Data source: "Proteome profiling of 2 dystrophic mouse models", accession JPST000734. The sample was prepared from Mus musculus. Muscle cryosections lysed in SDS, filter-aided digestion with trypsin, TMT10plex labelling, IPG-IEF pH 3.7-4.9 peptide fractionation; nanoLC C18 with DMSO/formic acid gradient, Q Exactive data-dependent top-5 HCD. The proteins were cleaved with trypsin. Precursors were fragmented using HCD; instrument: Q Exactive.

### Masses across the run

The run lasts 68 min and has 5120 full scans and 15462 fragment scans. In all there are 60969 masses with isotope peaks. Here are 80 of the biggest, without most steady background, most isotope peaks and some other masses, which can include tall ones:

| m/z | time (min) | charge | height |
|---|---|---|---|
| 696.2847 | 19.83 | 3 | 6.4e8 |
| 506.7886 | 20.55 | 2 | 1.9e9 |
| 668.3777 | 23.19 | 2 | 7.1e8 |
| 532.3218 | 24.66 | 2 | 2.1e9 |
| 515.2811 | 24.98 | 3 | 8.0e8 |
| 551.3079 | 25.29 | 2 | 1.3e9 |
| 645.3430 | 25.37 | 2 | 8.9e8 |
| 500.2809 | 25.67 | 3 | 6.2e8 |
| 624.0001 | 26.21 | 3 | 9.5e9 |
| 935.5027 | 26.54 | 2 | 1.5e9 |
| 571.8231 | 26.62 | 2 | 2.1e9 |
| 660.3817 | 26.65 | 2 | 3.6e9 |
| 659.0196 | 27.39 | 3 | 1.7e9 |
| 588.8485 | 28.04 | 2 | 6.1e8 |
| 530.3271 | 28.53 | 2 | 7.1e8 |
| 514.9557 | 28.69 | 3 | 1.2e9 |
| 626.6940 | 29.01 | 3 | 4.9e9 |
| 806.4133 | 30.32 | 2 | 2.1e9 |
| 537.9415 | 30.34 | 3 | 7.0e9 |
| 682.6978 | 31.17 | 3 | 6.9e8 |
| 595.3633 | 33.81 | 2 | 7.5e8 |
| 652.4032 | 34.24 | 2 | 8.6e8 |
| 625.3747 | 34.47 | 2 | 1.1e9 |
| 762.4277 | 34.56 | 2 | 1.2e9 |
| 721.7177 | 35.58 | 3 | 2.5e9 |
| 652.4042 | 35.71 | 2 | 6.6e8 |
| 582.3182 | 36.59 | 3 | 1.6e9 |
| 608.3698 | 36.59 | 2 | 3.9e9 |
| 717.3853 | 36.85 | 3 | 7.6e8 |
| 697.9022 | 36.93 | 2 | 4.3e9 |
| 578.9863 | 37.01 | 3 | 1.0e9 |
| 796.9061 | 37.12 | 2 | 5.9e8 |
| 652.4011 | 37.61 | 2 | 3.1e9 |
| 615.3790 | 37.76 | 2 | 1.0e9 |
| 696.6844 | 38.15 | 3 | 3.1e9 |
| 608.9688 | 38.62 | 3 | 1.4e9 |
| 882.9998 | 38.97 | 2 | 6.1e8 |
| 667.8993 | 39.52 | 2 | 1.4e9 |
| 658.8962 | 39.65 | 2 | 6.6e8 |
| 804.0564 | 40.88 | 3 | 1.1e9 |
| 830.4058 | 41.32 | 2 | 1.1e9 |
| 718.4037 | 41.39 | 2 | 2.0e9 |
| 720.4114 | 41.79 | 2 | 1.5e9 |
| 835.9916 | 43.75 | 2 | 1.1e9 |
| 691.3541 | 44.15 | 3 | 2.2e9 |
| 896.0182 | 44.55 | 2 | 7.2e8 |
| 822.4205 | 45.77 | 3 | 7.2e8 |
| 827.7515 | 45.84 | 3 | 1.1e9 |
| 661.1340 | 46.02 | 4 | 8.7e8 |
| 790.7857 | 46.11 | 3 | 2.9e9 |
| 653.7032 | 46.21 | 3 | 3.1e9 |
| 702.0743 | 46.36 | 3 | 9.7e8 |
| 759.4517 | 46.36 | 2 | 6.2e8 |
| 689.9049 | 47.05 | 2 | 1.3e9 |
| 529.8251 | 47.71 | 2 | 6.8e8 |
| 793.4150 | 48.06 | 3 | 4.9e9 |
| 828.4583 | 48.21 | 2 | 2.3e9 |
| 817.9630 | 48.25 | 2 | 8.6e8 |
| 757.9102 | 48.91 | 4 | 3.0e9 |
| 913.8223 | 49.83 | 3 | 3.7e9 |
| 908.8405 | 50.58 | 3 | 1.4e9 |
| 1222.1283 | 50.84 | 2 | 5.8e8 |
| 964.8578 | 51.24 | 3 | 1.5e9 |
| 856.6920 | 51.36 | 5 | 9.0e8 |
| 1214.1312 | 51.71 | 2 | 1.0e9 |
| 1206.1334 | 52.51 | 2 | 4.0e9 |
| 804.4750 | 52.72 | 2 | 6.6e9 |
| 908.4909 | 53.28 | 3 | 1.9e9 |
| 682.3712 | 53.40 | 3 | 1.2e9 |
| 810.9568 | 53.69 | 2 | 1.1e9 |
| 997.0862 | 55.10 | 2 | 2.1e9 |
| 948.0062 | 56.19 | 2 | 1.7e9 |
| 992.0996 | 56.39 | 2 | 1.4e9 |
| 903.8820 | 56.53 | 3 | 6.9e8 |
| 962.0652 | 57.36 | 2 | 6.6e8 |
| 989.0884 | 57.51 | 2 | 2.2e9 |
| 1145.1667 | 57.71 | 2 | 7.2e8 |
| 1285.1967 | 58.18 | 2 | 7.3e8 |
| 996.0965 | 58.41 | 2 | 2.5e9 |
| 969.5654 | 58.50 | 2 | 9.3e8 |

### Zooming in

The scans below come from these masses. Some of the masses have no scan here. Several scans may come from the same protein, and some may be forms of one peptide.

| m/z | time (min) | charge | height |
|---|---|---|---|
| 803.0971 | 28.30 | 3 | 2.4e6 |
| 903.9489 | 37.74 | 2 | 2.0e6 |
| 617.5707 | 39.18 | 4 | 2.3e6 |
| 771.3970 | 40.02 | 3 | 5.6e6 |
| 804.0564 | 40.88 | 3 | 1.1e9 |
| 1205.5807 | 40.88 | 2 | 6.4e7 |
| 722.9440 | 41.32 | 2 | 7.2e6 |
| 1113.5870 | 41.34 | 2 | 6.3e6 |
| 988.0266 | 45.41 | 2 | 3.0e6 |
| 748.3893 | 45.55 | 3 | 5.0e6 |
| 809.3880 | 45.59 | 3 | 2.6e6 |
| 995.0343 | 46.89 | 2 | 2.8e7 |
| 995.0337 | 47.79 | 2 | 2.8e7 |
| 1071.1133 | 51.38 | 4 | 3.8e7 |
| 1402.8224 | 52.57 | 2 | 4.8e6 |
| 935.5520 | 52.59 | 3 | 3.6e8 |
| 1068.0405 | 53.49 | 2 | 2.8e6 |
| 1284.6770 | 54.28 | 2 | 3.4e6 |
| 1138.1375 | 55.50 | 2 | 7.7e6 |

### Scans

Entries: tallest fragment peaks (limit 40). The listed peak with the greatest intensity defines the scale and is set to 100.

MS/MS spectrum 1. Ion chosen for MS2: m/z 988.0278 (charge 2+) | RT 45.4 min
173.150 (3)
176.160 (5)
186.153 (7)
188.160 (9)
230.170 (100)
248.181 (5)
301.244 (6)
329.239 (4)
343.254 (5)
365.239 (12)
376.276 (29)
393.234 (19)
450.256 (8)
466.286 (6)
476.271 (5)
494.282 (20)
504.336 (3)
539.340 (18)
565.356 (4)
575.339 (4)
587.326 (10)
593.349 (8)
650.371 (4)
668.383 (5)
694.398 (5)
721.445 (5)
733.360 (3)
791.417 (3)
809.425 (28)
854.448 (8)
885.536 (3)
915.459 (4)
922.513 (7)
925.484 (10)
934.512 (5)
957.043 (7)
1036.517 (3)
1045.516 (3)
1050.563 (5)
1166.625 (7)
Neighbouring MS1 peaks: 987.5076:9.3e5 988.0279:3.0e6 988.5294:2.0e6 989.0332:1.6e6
Ranked matches: {"[TMT6plex]-YTVTDLQAGEEYK[TMT6plex]": "99%"}
Interpreted peaks: 230.170 -> intact tag | 365.239 -> a1 | 376.276 -> y1 | 393.234 -> b1 | 466.286 -> a2 | 476.271 -> b2-H2O | 494.282 -> b2 | 539.340 -> y2 | 565.356 -> a3 | 575.339 -> b3-H2O | 593.349 -> b3 | 650.371 -> y3-H2O | 668.383 -> y3 | 694.398 -> b4 | 791.417 -> b5-H2O | 809.425 -> b5 | 854.448 -> y5 | 922.513 -> b6 | 925.484 -> y6 | 1036.517 -> y7-NH3 | 1050.563 -> b7 | 1166.625 -> y8

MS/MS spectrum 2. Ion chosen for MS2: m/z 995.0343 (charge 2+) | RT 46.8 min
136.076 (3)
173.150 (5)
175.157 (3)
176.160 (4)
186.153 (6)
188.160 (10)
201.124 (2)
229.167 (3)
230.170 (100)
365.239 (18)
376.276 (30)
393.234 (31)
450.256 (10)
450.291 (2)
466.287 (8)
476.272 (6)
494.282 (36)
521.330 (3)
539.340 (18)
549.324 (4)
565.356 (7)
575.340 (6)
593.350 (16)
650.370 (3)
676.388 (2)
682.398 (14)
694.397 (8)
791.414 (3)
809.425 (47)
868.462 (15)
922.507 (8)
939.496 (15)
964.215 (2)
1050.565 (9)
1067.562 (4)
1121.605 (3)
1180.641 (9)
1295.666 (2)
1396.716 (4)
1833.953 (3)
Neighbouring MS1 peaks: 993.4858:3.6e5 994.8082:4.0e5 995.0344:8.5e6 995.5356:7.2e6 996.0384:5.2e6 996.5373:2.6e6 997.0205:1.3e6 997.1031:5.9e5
Relative to scan 1, the neutral mass is about 14.01 Da heavier. The peaks in common include that scan's b2, b3, b4, b5, b6, b7, y1 and y2. Shifted by that mass: that scan's y3 to 682.398, y5 to 868.462, y6 to 939.496, y8 to 1180.641.
Ranked matches: {"[TMT6plex]-YTVTDLQAGEE[Methyl]YK[TMT6plex]": "70%", "[TMT6plex]-YTVTDLQAGE[Methyl]EYK[TMT6plex]": "20%"}
Interpreted peaks for the leading candidate: 136.076 -> immonium Y | 201.124 -> int(TV) | 230.170 -> intact tag | 365.239 -> a1 | 376.276 -> y1 | 393.234 -> b1 | 466.287 -> a2 | 476.272 -> b2-H2O | 494.282 -> b2 | 521.330 -> y2-H2O | 539.340 -> y2 | 565.356 -> a3 | 575.340 -> b3-H2O | 593.350 -> b3 | 676.388 -> b4-H2O | 682.398 -> y3 | 694.397 -> b4 | 791.414 -> b5-H2O | 809.425 -> b5 | 868.462 -> y5 | 922.507 -> b6 | 939.496 -> y6 | 1050.565 -> b7 | 1067.562 -> y7 | 1121.605 -> b8 | 1180.641 -> y8 | 1295.666 -> y9 | 1396.716 -> y10

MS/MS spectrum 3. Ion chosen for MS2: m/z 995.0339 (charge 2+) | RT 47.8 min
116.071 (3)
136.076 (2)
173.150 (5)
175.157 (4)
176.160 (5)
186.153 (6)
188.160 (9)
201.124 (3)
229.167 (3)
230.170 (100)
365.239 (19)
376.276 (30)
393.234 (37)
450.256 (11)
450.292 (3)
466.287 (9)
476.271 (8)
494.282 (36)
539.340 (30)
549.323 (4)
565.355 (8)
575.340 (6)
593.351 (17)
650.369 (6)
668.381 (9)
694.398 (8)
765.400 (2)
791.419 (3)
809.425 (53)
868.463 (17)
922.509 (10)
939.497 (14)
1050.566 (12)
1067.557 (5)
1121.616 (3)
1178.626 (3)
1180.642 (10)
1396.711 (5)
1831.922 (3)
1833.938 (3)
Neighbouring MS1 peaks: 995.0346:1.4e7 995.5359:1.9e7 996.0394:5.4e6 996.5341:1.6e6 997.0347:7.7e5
Against scan 1, this peptide measures about 14.01 Da heavier. Recurring here: that scan's b3, b4, b5, b6, b7, y1, y2 and y3. Moved by the same mass: that scan's y5 to 868.463, y6 to 939.497, y8 to 1180.642.
Ranked matches: {"[TMT6plex]-YTVTDLQAGE[Methyl]EYK[TMT6plex]": "90%"}
Interpreted peaks: 136.076 -> immonium Y | 201.124 -> int(TV) | 230.170 -> intact tag | 365.239 -> a1 | 376.276 -> y1 | 393.234 -> b1 | 466.287 -> a2 | 476.271 -> b2-H2O | 494.282 -> b2 | 539.340 -> y2 | 565.355 -> a3 | 575.340 -> b3-H2O | 593.351 -> b3 | 650.369 -> y3-H2O | 668.381 -> y3 | 694.398 -> b4 | 791.419 -> b5-H2O | 809.425 -> b5 | 868.463 -> y5 | 922.509 -> b6 | 939.497 -> y6 | 1050.566 -> b7 | 1067.557 -> y7 | 1178.626 -> b9 | 1180.642 -> y8 | 1396.711 -> y10

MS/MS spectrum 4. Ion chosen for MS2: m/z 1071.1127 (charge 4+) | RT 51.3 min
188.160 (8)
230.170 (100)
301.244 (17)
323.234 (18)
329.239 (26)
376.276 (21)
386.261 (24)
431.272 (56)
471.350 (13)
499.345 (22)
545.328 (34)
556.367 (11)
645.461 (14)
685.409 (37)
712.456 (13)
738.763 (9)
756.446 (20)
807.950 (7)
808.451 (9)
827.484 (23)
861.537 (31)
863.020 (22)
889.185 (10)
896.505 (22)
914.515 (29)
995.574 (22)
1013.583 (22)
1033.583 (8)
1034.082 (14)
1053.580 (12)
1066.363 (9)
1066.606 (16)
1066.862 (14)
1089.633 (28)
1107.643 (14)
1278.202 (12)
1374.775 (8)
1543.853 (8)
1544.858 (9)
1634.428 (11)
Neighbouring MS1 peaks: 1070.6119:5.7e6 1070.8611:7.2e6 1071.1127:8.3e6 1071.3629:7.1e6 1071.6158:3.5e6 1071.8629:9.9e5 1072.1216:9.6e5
Ranked matches: {"[TMT6plex]-VGLGEAASVPGTVK[TMT6plex]PEDK[TMT6plex]LEAPELDLDSELRK[TMT6plex] at M+2": "99%"}
Interpreted peaks: 230.170 -> intact tag | 301.244 -> a1 | 323.234 -> y3++ | 329.239 -> b1 | 376.276 -> y1 | 386.261 -> b2 | 431.272 -> y5++ | 471.350 -> a3 | 499.345 -> b3 | 545.328 -> y7++ | 556.367 -> b4 | 645.461 -> y3 | 685.409 -> b5 | 712.456 -> int(PGTVK[TMT6plex]) | 738.763 -> y15+++ | 756.446 -> b6 | 807.950 -> y12++ | 808.451 -> y12++ iso1 | 827.484 -> b7 | 861.537 -> y5 | 863.020 -> b14++ | 889.185 -> b20+++ | 896.505 -> b8-H2O | 914.515 -> b8 | 995.574 -> b9-H2O | 1013.583 -> b9 | 1033.583 -> b17++ | 1034.082 -> b17++ iso1 | 1066.363 -> p-NH3++++ | 1066.606 -> p-NH3++++ iso1 | 1066.862 -> p-NH3++++ iso2 | 1107.643 -> y15++ | 1278.202 -> y18++ | 1543.853 -> y11 | 1544.858 -> y11 iso1

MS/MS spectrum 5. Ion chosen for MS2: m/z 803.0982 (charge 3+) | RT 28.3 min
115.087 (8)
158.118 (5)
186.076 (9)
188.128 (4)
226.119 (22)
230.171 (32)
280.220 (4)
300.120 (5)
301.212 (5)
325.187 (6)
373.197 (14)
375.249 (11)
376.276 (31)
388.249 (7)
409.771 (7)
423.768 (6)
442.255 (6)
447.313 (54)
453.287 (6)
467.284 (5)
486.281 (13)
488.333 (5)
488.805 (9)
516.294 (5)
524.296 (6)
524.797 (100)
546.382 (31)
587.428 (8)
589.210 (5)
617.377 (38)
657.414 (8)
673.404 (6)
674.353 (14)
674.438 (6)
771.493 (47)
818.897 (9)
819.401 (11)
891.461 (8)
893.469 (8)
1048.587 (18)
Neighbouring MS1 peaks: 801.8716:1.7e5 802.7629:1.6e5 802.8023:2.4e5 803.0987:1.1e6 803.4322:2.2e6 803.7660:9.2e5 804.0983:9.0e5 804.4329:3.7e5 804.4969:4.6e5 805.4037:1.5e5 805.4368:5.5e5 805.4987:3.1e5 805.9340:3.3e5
Ranked matches: {"[TMT6plex]-K[TMT6plex]MGASDPSDSSDPQVAK[TMT6plex]": "99%"}
Interpreted peaks: 226.119 -> int(PQ) | 230.171 -> intact tag | 300.120 -> int(SDP) | 325.187 -> int(PQV) | 376.276 -> y1 | 388.249 -> b3++ | 423.768 -> b4++ | 447.313 -> y2 | 467.284 -> b5++ | 524.797 -> b6++ | 546.382 -> y3 | 587.428 -> b1 | 589.210 -> int(PSDSSD) | 657.414 -> y4-NH3 | 674.353 -> b9++ | 674.438 -> y4 | 771.493 -> y5 | 818.897 -> b12++ | 819.401 -> b12++ iso1 | 1048.587 -> b6

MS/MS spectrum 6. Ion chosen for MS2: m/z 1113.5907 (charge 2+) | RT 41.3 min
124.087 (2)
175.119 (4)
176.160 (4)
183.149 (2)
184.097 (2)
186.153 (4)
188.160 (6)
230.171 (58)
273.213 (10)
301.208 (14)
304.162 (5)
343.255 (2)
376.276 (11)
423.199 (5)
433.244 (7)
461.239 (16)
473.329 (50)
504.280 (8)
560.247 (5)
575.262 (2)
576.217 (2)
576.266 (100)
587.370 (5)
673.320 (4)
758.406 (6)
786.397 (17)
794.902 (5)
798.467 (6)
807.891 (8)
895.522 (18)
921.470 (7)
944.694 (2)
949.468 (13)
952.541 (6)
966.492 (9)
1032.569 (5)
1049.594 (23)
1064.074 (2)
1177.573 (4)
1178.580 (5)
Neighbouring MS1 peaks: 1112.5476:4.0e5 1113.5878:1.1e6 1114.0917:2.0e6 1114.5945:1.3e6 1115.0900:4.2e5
Ranked matches: {"[TMT6plex]-AC[Carbamidomethyl]DPIYK[Succinyl]PGPPNNPK[TMT6plex]": "90%"}
Interpreted peaks: 230.171 -> intact tag | 273.213 -> a1 | 301.208 -> b1 | 376.276 -> y1 | 423.199 -> int(PPNN) | 433.244 -> a2 | 461.239 -> b2 | 473.329 -> y2 | 576.266 -> b3 | 587.370 -> y3 | 673.320 -> b4 | 758.406 -> a5 | 786.397 -> b5 | 798.467 -> y5 | 895.522 -> y6 | 921.470 -> a6 | 949.468 -> b6 | 952.541 -> y7 | 1032.569 -> y8-NH3 | 1049.594 -> y8 | 1177.573 -> b7 | 1178.580 -> b7 iso1

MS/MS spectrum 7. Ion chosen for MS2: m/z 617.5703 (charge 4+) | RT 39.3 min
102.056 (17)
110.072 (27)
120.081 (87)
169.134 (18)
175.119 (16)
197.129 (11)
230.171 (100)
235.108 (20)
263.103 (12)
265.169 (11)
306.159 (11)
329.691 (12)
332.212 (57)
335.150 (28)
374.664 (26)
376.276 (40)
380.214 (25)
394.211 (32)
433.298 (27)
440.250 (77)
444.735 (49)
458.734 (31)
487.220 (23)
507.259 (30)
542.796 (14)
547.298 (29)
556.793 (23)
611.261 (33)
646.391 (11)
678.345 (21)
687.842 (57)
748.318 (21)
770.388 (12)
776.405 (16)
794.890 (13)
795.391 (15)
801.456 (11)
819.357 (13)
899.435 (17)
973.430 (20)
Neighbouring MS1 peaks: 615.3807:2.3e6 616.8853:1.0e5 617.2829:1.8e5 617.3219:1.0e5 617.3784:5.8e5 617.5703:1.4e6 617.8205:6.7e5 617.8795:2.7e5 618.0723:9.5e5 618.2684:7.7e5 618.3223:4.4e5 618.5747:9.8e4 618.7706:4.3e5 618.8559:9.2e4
Ranked matches: {"[TMT6plex]-E[Methyl]REEEPVFDVDSEMRK[TMT6plex]": "70%", "[TMT6plex]-ERE[Methyl]EEPVFDVDSEMRK[TMT6plex]": "10%", "[TMT6plex]-ER[Methyl]EEEPVFDVDSEMRK[TMT6plex]": "10%"}
Interpreted peaks for the leading candidate: 102.056 -> immonium E | 120.081 -> immonium F | 169.134 -> int(PV-CO) | 197.129 -> int(PV) | 230.171 -> intact tag | 235.108 -> int(FD-CO) | 263.103 -> int(FD) | 265.169 -> b2++ | 329.691 -> b3++ | 332.212 -> y3++ | 376.276 -> y1 | 394.211 -> b4++ | 440.250 -> y5++ | 458.734 -> b5++ | 507.259 -> b6++ | 547.298 -> y7++ | 556.793 -> b7++ | 646.391 -> y3-NH3 | 678.345 -> y9++ | 687.842 -> b9++ | 770.388 -> b4-NH3 | 776.405 -> y11++ | 794.890 -> b11++ | 795.391 -> b11++ iso1 | 899.435 -> b5-NH3

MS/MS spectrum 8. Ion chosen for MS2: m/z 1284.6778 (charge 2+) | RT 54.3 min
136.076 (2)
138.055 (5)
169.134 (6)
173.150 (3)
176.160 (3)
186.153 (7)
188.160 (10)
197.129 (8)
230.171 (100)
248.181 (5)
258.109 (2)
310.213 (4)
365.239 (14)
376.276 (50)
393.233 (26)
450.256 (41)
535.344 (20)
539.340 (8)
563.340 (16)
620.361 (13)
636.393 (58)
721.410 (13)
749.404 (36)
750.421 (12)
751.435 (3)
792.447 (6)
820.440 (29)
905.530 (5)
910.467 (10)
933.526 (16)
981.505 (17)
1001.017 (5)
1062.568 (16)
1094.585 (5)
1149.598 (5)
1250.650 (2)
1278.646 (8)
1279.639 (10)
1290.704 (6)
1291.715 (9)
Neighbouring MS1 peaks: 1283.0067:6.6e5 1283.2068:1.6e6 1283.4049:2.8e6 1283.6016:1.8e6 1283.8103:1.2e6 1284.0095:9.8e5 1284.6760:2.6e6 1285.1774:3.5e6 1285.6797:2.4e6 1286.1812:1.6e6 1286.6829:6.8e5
Ranked matches: {"[TMT6plex]-YGIGEALESEPVIAC[Carbamidomethyl]NPYK[TMT6plex]": "99%"}
Interpreted peaks: 136.076 -> immonium Y | 169.134 -> int(PV-CO) | 197.129 -> int(PV) | 230.171 -> intact tag | 258.109 -> int(GEA) | 310.213 -> int(PVI) | 365.239 -> a1 | 376.276 -> y1 | 393.233 -> b1 | 450.256 -> b2 | 535.344 -> a3 | 539.340 -> y2 | 563.340 -> b3 | 620.361 -> b4 | 636.393 -> y3 | 721.410 -> a5 | 749.404 -> b5 | 792.447 -> a6 | 820.440 -> b6 | 905.530 -> a7 | 910.467 -> y5 | 933.526 -> b7 | 981.505 -> y6 | 1062.568 -> b8 | 1094.585 -> y7 | 1149.598 -> b9 | 1250.650 -> a10 | 1278.646 -> b10 | 1279.639 -> b10 iso1 | 1290.704 -> y9 | 1291.715 -> y9 iso1

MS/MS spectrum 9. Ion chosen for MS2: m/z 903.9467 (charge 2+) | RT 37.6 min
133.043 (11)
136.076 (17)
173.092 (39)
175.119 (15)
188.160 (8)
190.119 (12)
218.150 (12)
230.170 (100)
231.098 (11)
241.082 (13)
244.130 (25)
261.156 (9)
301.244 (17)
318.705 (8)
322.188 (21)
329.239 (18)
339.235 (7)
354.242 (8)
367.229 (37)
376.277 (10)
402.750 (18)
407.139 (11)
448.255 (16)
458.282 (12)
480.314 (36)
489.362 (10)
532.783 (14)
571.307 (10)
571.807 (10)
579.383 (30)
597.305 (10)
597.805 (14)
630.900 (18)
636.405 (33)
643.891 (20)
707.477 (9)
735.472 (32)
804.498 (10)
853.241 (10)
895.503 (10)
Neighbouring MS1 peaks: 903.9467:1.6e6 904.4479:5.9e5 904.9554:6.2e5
Ranked matches: {"[TMT6plex]-VTGLTED[Dehydrated]HEYEFR": "30%"}
Interpreted peaks: 136.076 -> immonium Y | 175.119 -> y1 | 230.170 -> intact tag | 301.244 -> a1 | 322.188 -> y2 | 329.239 -> b1 | 532.783 -> b8++ | 597.305 -> b9++

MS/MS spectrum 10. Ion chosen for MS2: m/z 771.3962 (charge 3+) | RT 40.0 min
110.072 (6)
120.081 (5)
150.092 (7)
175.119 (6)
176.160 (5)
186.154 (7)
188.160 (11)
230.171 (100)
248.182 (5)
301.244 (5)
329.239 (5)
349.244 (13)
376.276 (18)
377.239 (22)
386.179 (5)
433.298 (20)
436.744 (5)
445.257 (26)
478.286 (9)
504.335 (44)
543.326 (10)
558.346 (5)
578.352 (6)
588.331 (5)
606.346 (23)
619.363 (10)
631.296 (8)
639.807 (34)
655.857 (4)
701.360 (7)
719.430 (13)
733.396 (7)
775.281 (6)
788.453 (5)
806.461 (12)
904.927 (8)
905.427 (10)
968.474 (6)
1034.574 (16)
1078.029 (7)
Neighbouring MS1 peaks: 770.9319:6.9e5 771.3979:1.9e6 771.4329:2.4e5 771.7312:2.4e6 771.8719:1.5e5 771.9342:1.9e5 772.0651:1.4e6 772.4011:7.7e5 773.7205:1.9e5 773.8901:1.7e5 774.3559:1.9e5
Ranked matches: {"[TMT6plex]-FTQLSIDNC[Carbamidomethyl]DRNDAGK[TMT6plex]": "99%"}
Interpreted peaks: 120.081 -> immonium F | 230.171 -> intact tag | 349.244 -> a1 | 376.276 -> y1 | 377.239 -> b1 | 386.179 -> int(DRN) | 433.298 -> y2 | 436.744 -> y6-NH3++ | 445.257 -> y6++ | 478.286 -> b2 | 504.335 -> y3 | 578.352 -> a3 | 588.331 -> b3-H2O | 606.346 -> b3 | 619.363 -> y4 | 631.296 -> y9-NH3++ | 639.807 -> y9++ | 719.430 -> b4 | 788.453 -> b5-H2O | 806.461 -> b5 | 904.927 -> b13++ | 905.427 -> b13++ iso1 | 968.474 -> y15++ | 1034.574 -> b7

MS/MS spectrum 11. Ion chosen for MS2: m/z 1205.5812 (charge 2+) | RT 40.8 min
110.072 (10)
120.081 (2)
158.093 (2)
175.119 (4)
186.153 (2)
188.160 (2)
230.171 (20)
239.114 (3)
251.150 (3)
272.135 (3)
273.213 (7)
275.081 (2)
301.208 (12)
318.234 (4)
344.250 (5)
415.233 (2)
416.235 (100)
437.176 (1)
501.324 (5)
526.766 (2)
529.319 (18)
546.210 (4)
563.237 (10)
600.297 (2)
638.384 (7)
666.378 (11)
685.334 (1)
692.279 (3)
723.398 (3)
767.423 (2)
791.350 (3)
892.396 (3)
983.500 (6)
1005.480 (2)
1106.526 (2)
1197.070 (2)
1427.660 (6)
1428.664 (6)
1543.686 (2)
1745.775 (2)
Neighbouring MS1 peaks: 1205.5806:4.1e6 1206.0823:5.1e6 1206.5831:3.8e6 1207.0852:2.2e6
Ranked matches: {"[TMT6plex]-ADIHTTDSFSTLTVENC[Carbamidomethyl]NR": "99%"}
Interpreted peaks: 110.072 -> immonium H | 120.081 -> immonium F | 158.093 -> y1-NH3 | 175.119 -> y1 | 230.171 -> intact tag | 239.114 -> int(HT) | 251.150 -> int(IH) | 272.135 -> y2-NH3 | 273.213 -> a1 | 275.081 -> int(NC[Carbamidomethyl]) | 301.208 -> b1 | 416.235 -> b2 | 501.324 -> a3 | 529.319 -> b3 | 546.210 -> y4-NH3 | 563.237 -> y4 | 600.297 -> b9-H2O++ | 638.384 -> a4 | 666.378 -> b4 | 692.279 -> y5 | 767.423 -> b5 | 791.350 -> y6 | 892.396 -> y7 | 983.500 -> b7 | 1005.480 -> y8 | 1106.526 -> y9 | 1197.070 -> p-NH3++ | 1427.660 -> y12 | 1428.664 -> y12 iso1

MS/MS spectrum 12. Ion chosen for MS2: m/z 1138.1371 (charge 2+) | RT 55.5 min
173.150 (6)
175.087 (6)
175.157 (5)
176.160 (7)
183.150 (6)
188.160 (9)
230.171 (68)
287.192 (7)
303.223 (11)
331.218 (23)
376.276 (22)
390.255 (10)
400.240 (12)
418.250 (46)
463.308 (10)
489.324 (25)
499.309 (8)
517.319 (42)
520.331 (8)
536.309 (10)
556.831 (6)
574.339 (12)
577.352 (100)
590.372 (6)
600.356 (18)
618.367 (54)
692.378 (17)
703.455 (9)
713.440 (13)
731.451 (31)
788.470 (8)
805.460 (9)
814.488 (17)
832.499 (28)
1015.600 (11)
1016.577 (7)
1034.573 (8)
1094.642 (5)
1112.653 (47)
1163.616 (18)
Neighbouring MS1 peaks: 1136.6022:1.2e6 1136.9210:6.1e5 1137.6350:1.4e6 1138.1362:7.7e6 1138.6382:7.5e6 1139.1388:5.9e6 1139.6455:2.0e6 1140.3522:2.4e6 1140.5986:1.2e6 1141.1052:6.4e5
Ranked matches: {"[TMT6plex]-TSVTLTW[Oxidation]EPPLLDGGSK[TMT6plex]": "90%"}
Interpreted peaks: 230.171 -> intact tag | 303.223 -> a1 | 331.218 -> b1 | 376.276 -> y1 | 390.255 -> a2 | 400.240 -> b2-H2O | 418.250 -> b2 | 463.308 -> y2 | 489.324 -> a3 | 499.309 -> b3-H2O | 517.319 -> b3 | 520.331 -> y3 | 536.309 -> int(PPLLD) | 556.831 -> y9++ | 577.352 -> y4 | 590.372 -> a4 | 600.356 -> b4-H2O | 618.367 -> b4 | 692.378 -> y5 | 703.455 -> a5 | 713.440 -> b5-H2O | 731.451 -> b5 | 805.460 -> y6 | 814.488 -> b6-H2O | 832.499 -> b6 | 1015.600 -> y8 | 1034.573 -> b7 | 1094.642 -> y9-H2O | 1112.653 -> y9 | 1163.616 -> b8

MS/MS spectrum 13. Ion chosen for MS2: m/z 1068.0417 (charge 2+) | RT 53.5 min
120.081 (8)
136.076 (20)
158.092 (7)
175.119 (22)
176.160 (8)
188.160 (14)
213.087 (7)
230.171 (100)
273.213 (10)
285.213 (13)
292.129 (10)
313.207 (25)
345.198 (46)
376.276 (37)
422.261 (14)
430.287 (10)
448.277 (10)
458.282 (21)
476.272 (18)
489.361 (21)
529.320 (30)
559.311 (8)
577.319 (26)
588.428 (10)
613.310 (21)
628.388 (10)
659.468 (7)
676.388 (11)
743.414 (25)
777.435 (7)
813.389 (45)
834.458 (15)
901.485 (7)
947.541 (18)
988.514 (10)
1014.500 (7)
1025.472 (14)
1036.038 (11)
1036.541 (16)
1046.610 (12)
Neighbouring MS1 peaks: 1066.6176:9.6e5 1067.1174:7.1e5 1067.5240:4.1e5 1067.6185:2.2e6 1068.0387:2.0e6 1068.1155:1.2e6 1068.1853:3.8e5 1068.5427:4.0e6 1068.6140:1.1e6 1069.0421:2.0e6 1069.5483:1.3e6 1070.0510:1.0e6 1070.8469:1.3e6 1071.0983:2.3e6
Ranked matches: {"[TMT6plex]-M[Oxidation]YTVTGLVPDAEYQFR": "70%"}
Interpreted peaks: 120.081 -> immonium F | 136.076 -> immonium Y | 158.092 -> y1-NH3 | 175.119 -> y1 | 230.171 -> intact tag | 476.272 -> b2-CH4SO | 577.319 -> b3-CH4SO | 613.310 -> y4 | 676.388 -> b4-CH4SO | 777.435 -> b5-CH4SO | 813.389 -> y6 | 834.458 -> b6-CH4SO | 947.541 -> b7-CH4SO | 1025.472 -> y8 | 1036.038 -> p-CH4SO++ | 1036.541 -> p-CH4SO++ iso1 | 1046.610 -> b8-CH4SO

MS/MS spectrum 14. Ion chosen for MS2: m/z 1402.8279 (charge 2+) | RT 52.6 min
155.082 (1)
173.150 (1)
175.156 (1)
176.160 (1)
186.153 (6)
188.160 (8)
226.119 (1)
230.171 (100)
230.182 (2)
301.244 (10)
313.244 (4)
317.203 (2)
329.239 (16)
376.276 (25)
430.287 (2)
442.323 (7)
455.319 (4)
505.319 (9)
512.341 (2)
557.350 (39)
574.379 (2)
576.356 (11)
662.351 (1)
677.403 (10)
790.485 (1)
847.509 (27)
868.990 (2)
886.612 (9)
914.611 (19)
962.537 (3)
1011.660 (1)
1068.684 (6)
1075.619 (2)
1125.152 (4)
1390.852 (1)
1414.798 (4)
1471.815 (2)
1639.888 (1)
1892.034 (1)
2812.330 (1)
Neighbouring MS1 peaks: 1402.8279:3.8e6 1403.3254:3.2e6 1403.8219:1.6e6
Ranked matches: {"[TMT6plex]-VLDK[TMT6plex]PGPPAGPLEIN[Deamidated]GLTAEK[TMT6plex]": "99%"}
Interpreted peaks: 155.082 -> int(PG) | 226.119 -> int(PAG) | 230.171 -> intact tag | 301.244 -> a1 | 329.239 -> b1 | 376.276 -> y1 | 442.323 -> b2 | 455.319 -> int(K[TMT6plex]P) | 505.319 -> y2 | 512.341 -> int(K[TMT6plex]PG) | 557.350 -> b3 | 576.356 -> y3 | 677.403 -> y4 | 790.485 -> y5 | 847.509 -> y6 | 868.990 -> y15++ | 886.612 -> a4 | 914.611 -> b4 | 962.537 -> y7 | 1011.660 -> b5 | 1068.684 -> b6 | 1075.619 -> y8 | 1390.852 -> b10 | 1414.798 -> y11 | 1471.815 -> y12

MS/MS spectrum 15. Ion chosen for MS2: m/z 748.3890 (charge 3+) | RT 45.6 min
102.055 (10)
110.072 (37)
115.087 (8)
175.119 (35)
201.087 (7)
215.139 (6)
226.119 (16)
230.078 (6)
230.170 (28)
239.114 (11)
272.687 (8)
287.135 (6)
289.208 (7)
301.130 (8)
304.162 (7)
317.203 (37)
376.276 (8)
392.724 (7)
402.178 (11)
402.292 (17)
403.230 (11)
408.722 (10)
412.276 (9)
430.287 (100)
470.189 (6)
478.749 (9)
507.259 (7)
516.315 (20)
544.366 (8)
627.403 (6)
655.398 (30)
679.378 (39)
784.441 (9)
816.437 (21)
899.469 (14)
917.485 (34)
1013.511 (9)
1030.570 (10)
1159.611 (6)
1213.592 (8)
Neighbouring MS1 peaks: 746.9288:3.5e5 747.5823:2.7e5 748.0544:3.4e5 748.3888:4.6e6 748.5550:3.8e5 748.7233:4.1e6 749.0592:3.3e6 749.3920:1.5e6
Ranked matches: {"[TMT6plex]-SLPQEDGGAEITHYIVER": "99%"}
Interpreted peaks: 102.055 -> immonium E | 110.072 -> immonium H | 175.119 -> y1 | 201.087 -> int(AE) | 215.139 -> int(IT) | 226.119 -> int(PQ) | 230.078 -> int(DGG) | 230.170 -> intact tag | 239.114 -> int(TH) | 287.135 -> y2-NH3 | 289.208 -> a1 | 301.130 -> int(HY) | 304.162 -> y2 | 317.203 -> b1 | 402.178 -> int(THY) | 402.292 -> a2 | 403.230 -> y3 | 408.722 -> y6++ | 412.276 -> b2-H2O | 430.287 -> b2 | 470.189 -> int(PQED) | 516.315 -> y4 | 627.403 -> a4 | 655.398 -> b4 | 679.378 -> y5 | 784.441 -> b5 | 816.437 -> y6 | 899.469 -> b6 | 917.485 -> y7 | 1013.511 -> b8 | 1030.570 -> y8 | 1159.611 -> y9 | 1213.592 -> b10

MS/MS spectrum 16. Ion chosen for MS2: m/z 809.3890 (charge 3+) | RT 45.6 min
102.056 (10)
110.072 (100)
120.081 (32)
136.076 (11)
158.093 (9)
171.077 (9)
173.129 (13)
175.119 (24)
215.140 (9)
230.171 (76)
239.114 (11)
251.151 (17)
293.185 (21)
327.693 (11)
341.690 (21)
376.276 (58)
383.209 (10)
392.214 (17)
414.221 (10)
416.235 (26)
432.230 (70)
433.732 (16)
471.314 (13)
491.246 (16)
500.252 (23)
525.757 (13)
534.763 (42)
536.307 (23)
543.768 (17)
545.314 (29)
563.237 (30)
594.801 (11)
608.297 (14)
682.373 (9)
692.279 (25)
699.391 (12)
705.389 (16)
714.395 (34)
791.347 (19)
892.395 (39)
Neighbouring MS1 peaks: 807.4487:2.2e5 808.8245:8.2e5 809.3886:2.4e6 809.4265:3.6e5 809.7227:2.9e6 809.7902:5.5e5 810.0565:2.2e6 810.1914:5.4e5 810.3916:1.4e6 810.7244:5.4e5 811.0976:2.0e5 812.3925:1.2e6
Ranked matches: unassigned

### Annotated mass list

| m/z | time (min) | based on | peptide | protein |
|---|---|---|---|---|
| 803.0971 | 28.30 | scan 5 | [TMT6plex]-K[TMT6plex]MGASDPSDSSDPQVAK[TMT6plex] | Ttn |
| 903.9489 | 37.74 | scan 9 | [TMT6plex]-VTGLTED[Dehydrated]HEYEFR (only a guess) | Ttn, if the peptide is right |
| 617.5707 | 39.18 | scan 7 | [TMT6plex]-E[Methyl]REEEPVFDVDSEMRK[TMT6plex] (site uncertain) | Ttn |
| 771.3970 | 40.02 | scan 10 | [TMT6plex]-FTQLSIDNC[Carbamidomethyl]DRNDAGK[TMT6plex] | Ttn |
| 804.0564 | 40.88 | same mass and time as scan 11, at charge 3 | [TMT6plex]-ADIHTTDSFSTLTVENC[Carbamidomethyl]NR | Ttn |
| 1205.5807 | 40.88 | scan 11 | [TMT6plex]-ADIHTTDSFSTLTVENC[Carbamidomethyl]NR | Ttn |
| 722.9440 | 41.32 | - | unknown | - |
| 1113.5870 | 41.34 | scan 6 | [TMT6plex]-AC[Carbamidomethyl]DPIYK[Succinyl]PGPPNNPK[TMT6plex] | Ttn |
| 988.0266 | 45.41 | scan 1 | [TMT6plex]-YTVTDLQAGEEYK[TMT6plex] | Ttn |
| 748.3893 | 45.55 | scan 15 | [TMT6plex]-SLPQEDGGAEITHYIVER | Ttn |
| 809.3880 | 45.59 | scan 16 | unknown | - |
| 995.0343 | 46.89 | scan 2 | [TMT6plex]-YTVTDLQAGEE[Methyl]YK[TMT6plex] (site uncertain) | Ttn |
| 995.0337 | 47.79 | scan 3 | [TMT6plex]-YTVTDLQAGE[Methyl]EYK[TMT6plex] | Ttn |
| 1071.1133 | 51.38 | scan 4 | [TMT6plex]-VGLGEAASVPGTVK[TMT6plex]PEDK[TMT6plex]LEAPELDLDSELRK[TMT6plex] at M+2 | Ttn |
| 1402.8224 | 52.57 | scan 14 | [TMT6plex]-VLDK[TMT6plex]PGPPAGPLEIN[Deamidated]GLTAEK[TMT6plex] | Ttn |
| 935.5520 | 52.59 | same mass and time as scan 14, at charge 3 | [TMT6plex]-VLDK[TMT6plex]PGPPAGPLEIN[Deamidated]GLTAEK[TMT6plex] | Ttn |
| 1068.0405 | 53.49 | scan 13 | [TMT6plex]-M[Oxidation]YTVTGLVPDAEYQFR (uncertain) | Ttn, if the peptide is right |
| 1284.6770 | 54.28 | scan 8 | [TMT6plex]-YGIGEALESEPVIAC[Carbamidomethyl]NPYK[TMT6plex] | Ttn |
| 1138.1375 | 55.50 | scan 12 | [TMT6plex]-TSVTLTW[Oxidation]EPPLLDGGSK[TMT6plex] | Ttn |

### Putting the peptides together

- Scans 1, 2, 3, 4, 5, 6, 7, 8, 10, 11, 12, 14 and 15: 11 peptides of Titin (Ttn, A2ASS6). These scans cover residues 23755-23771, 24620-24634, 25790-25821, 25866-25881, 26671-26689, 27668-27688, 27951-27983, 30102-30114, 30191-30209 and 30951-30968 of its 35213 residues. Scans 9 and 13 may belong here too.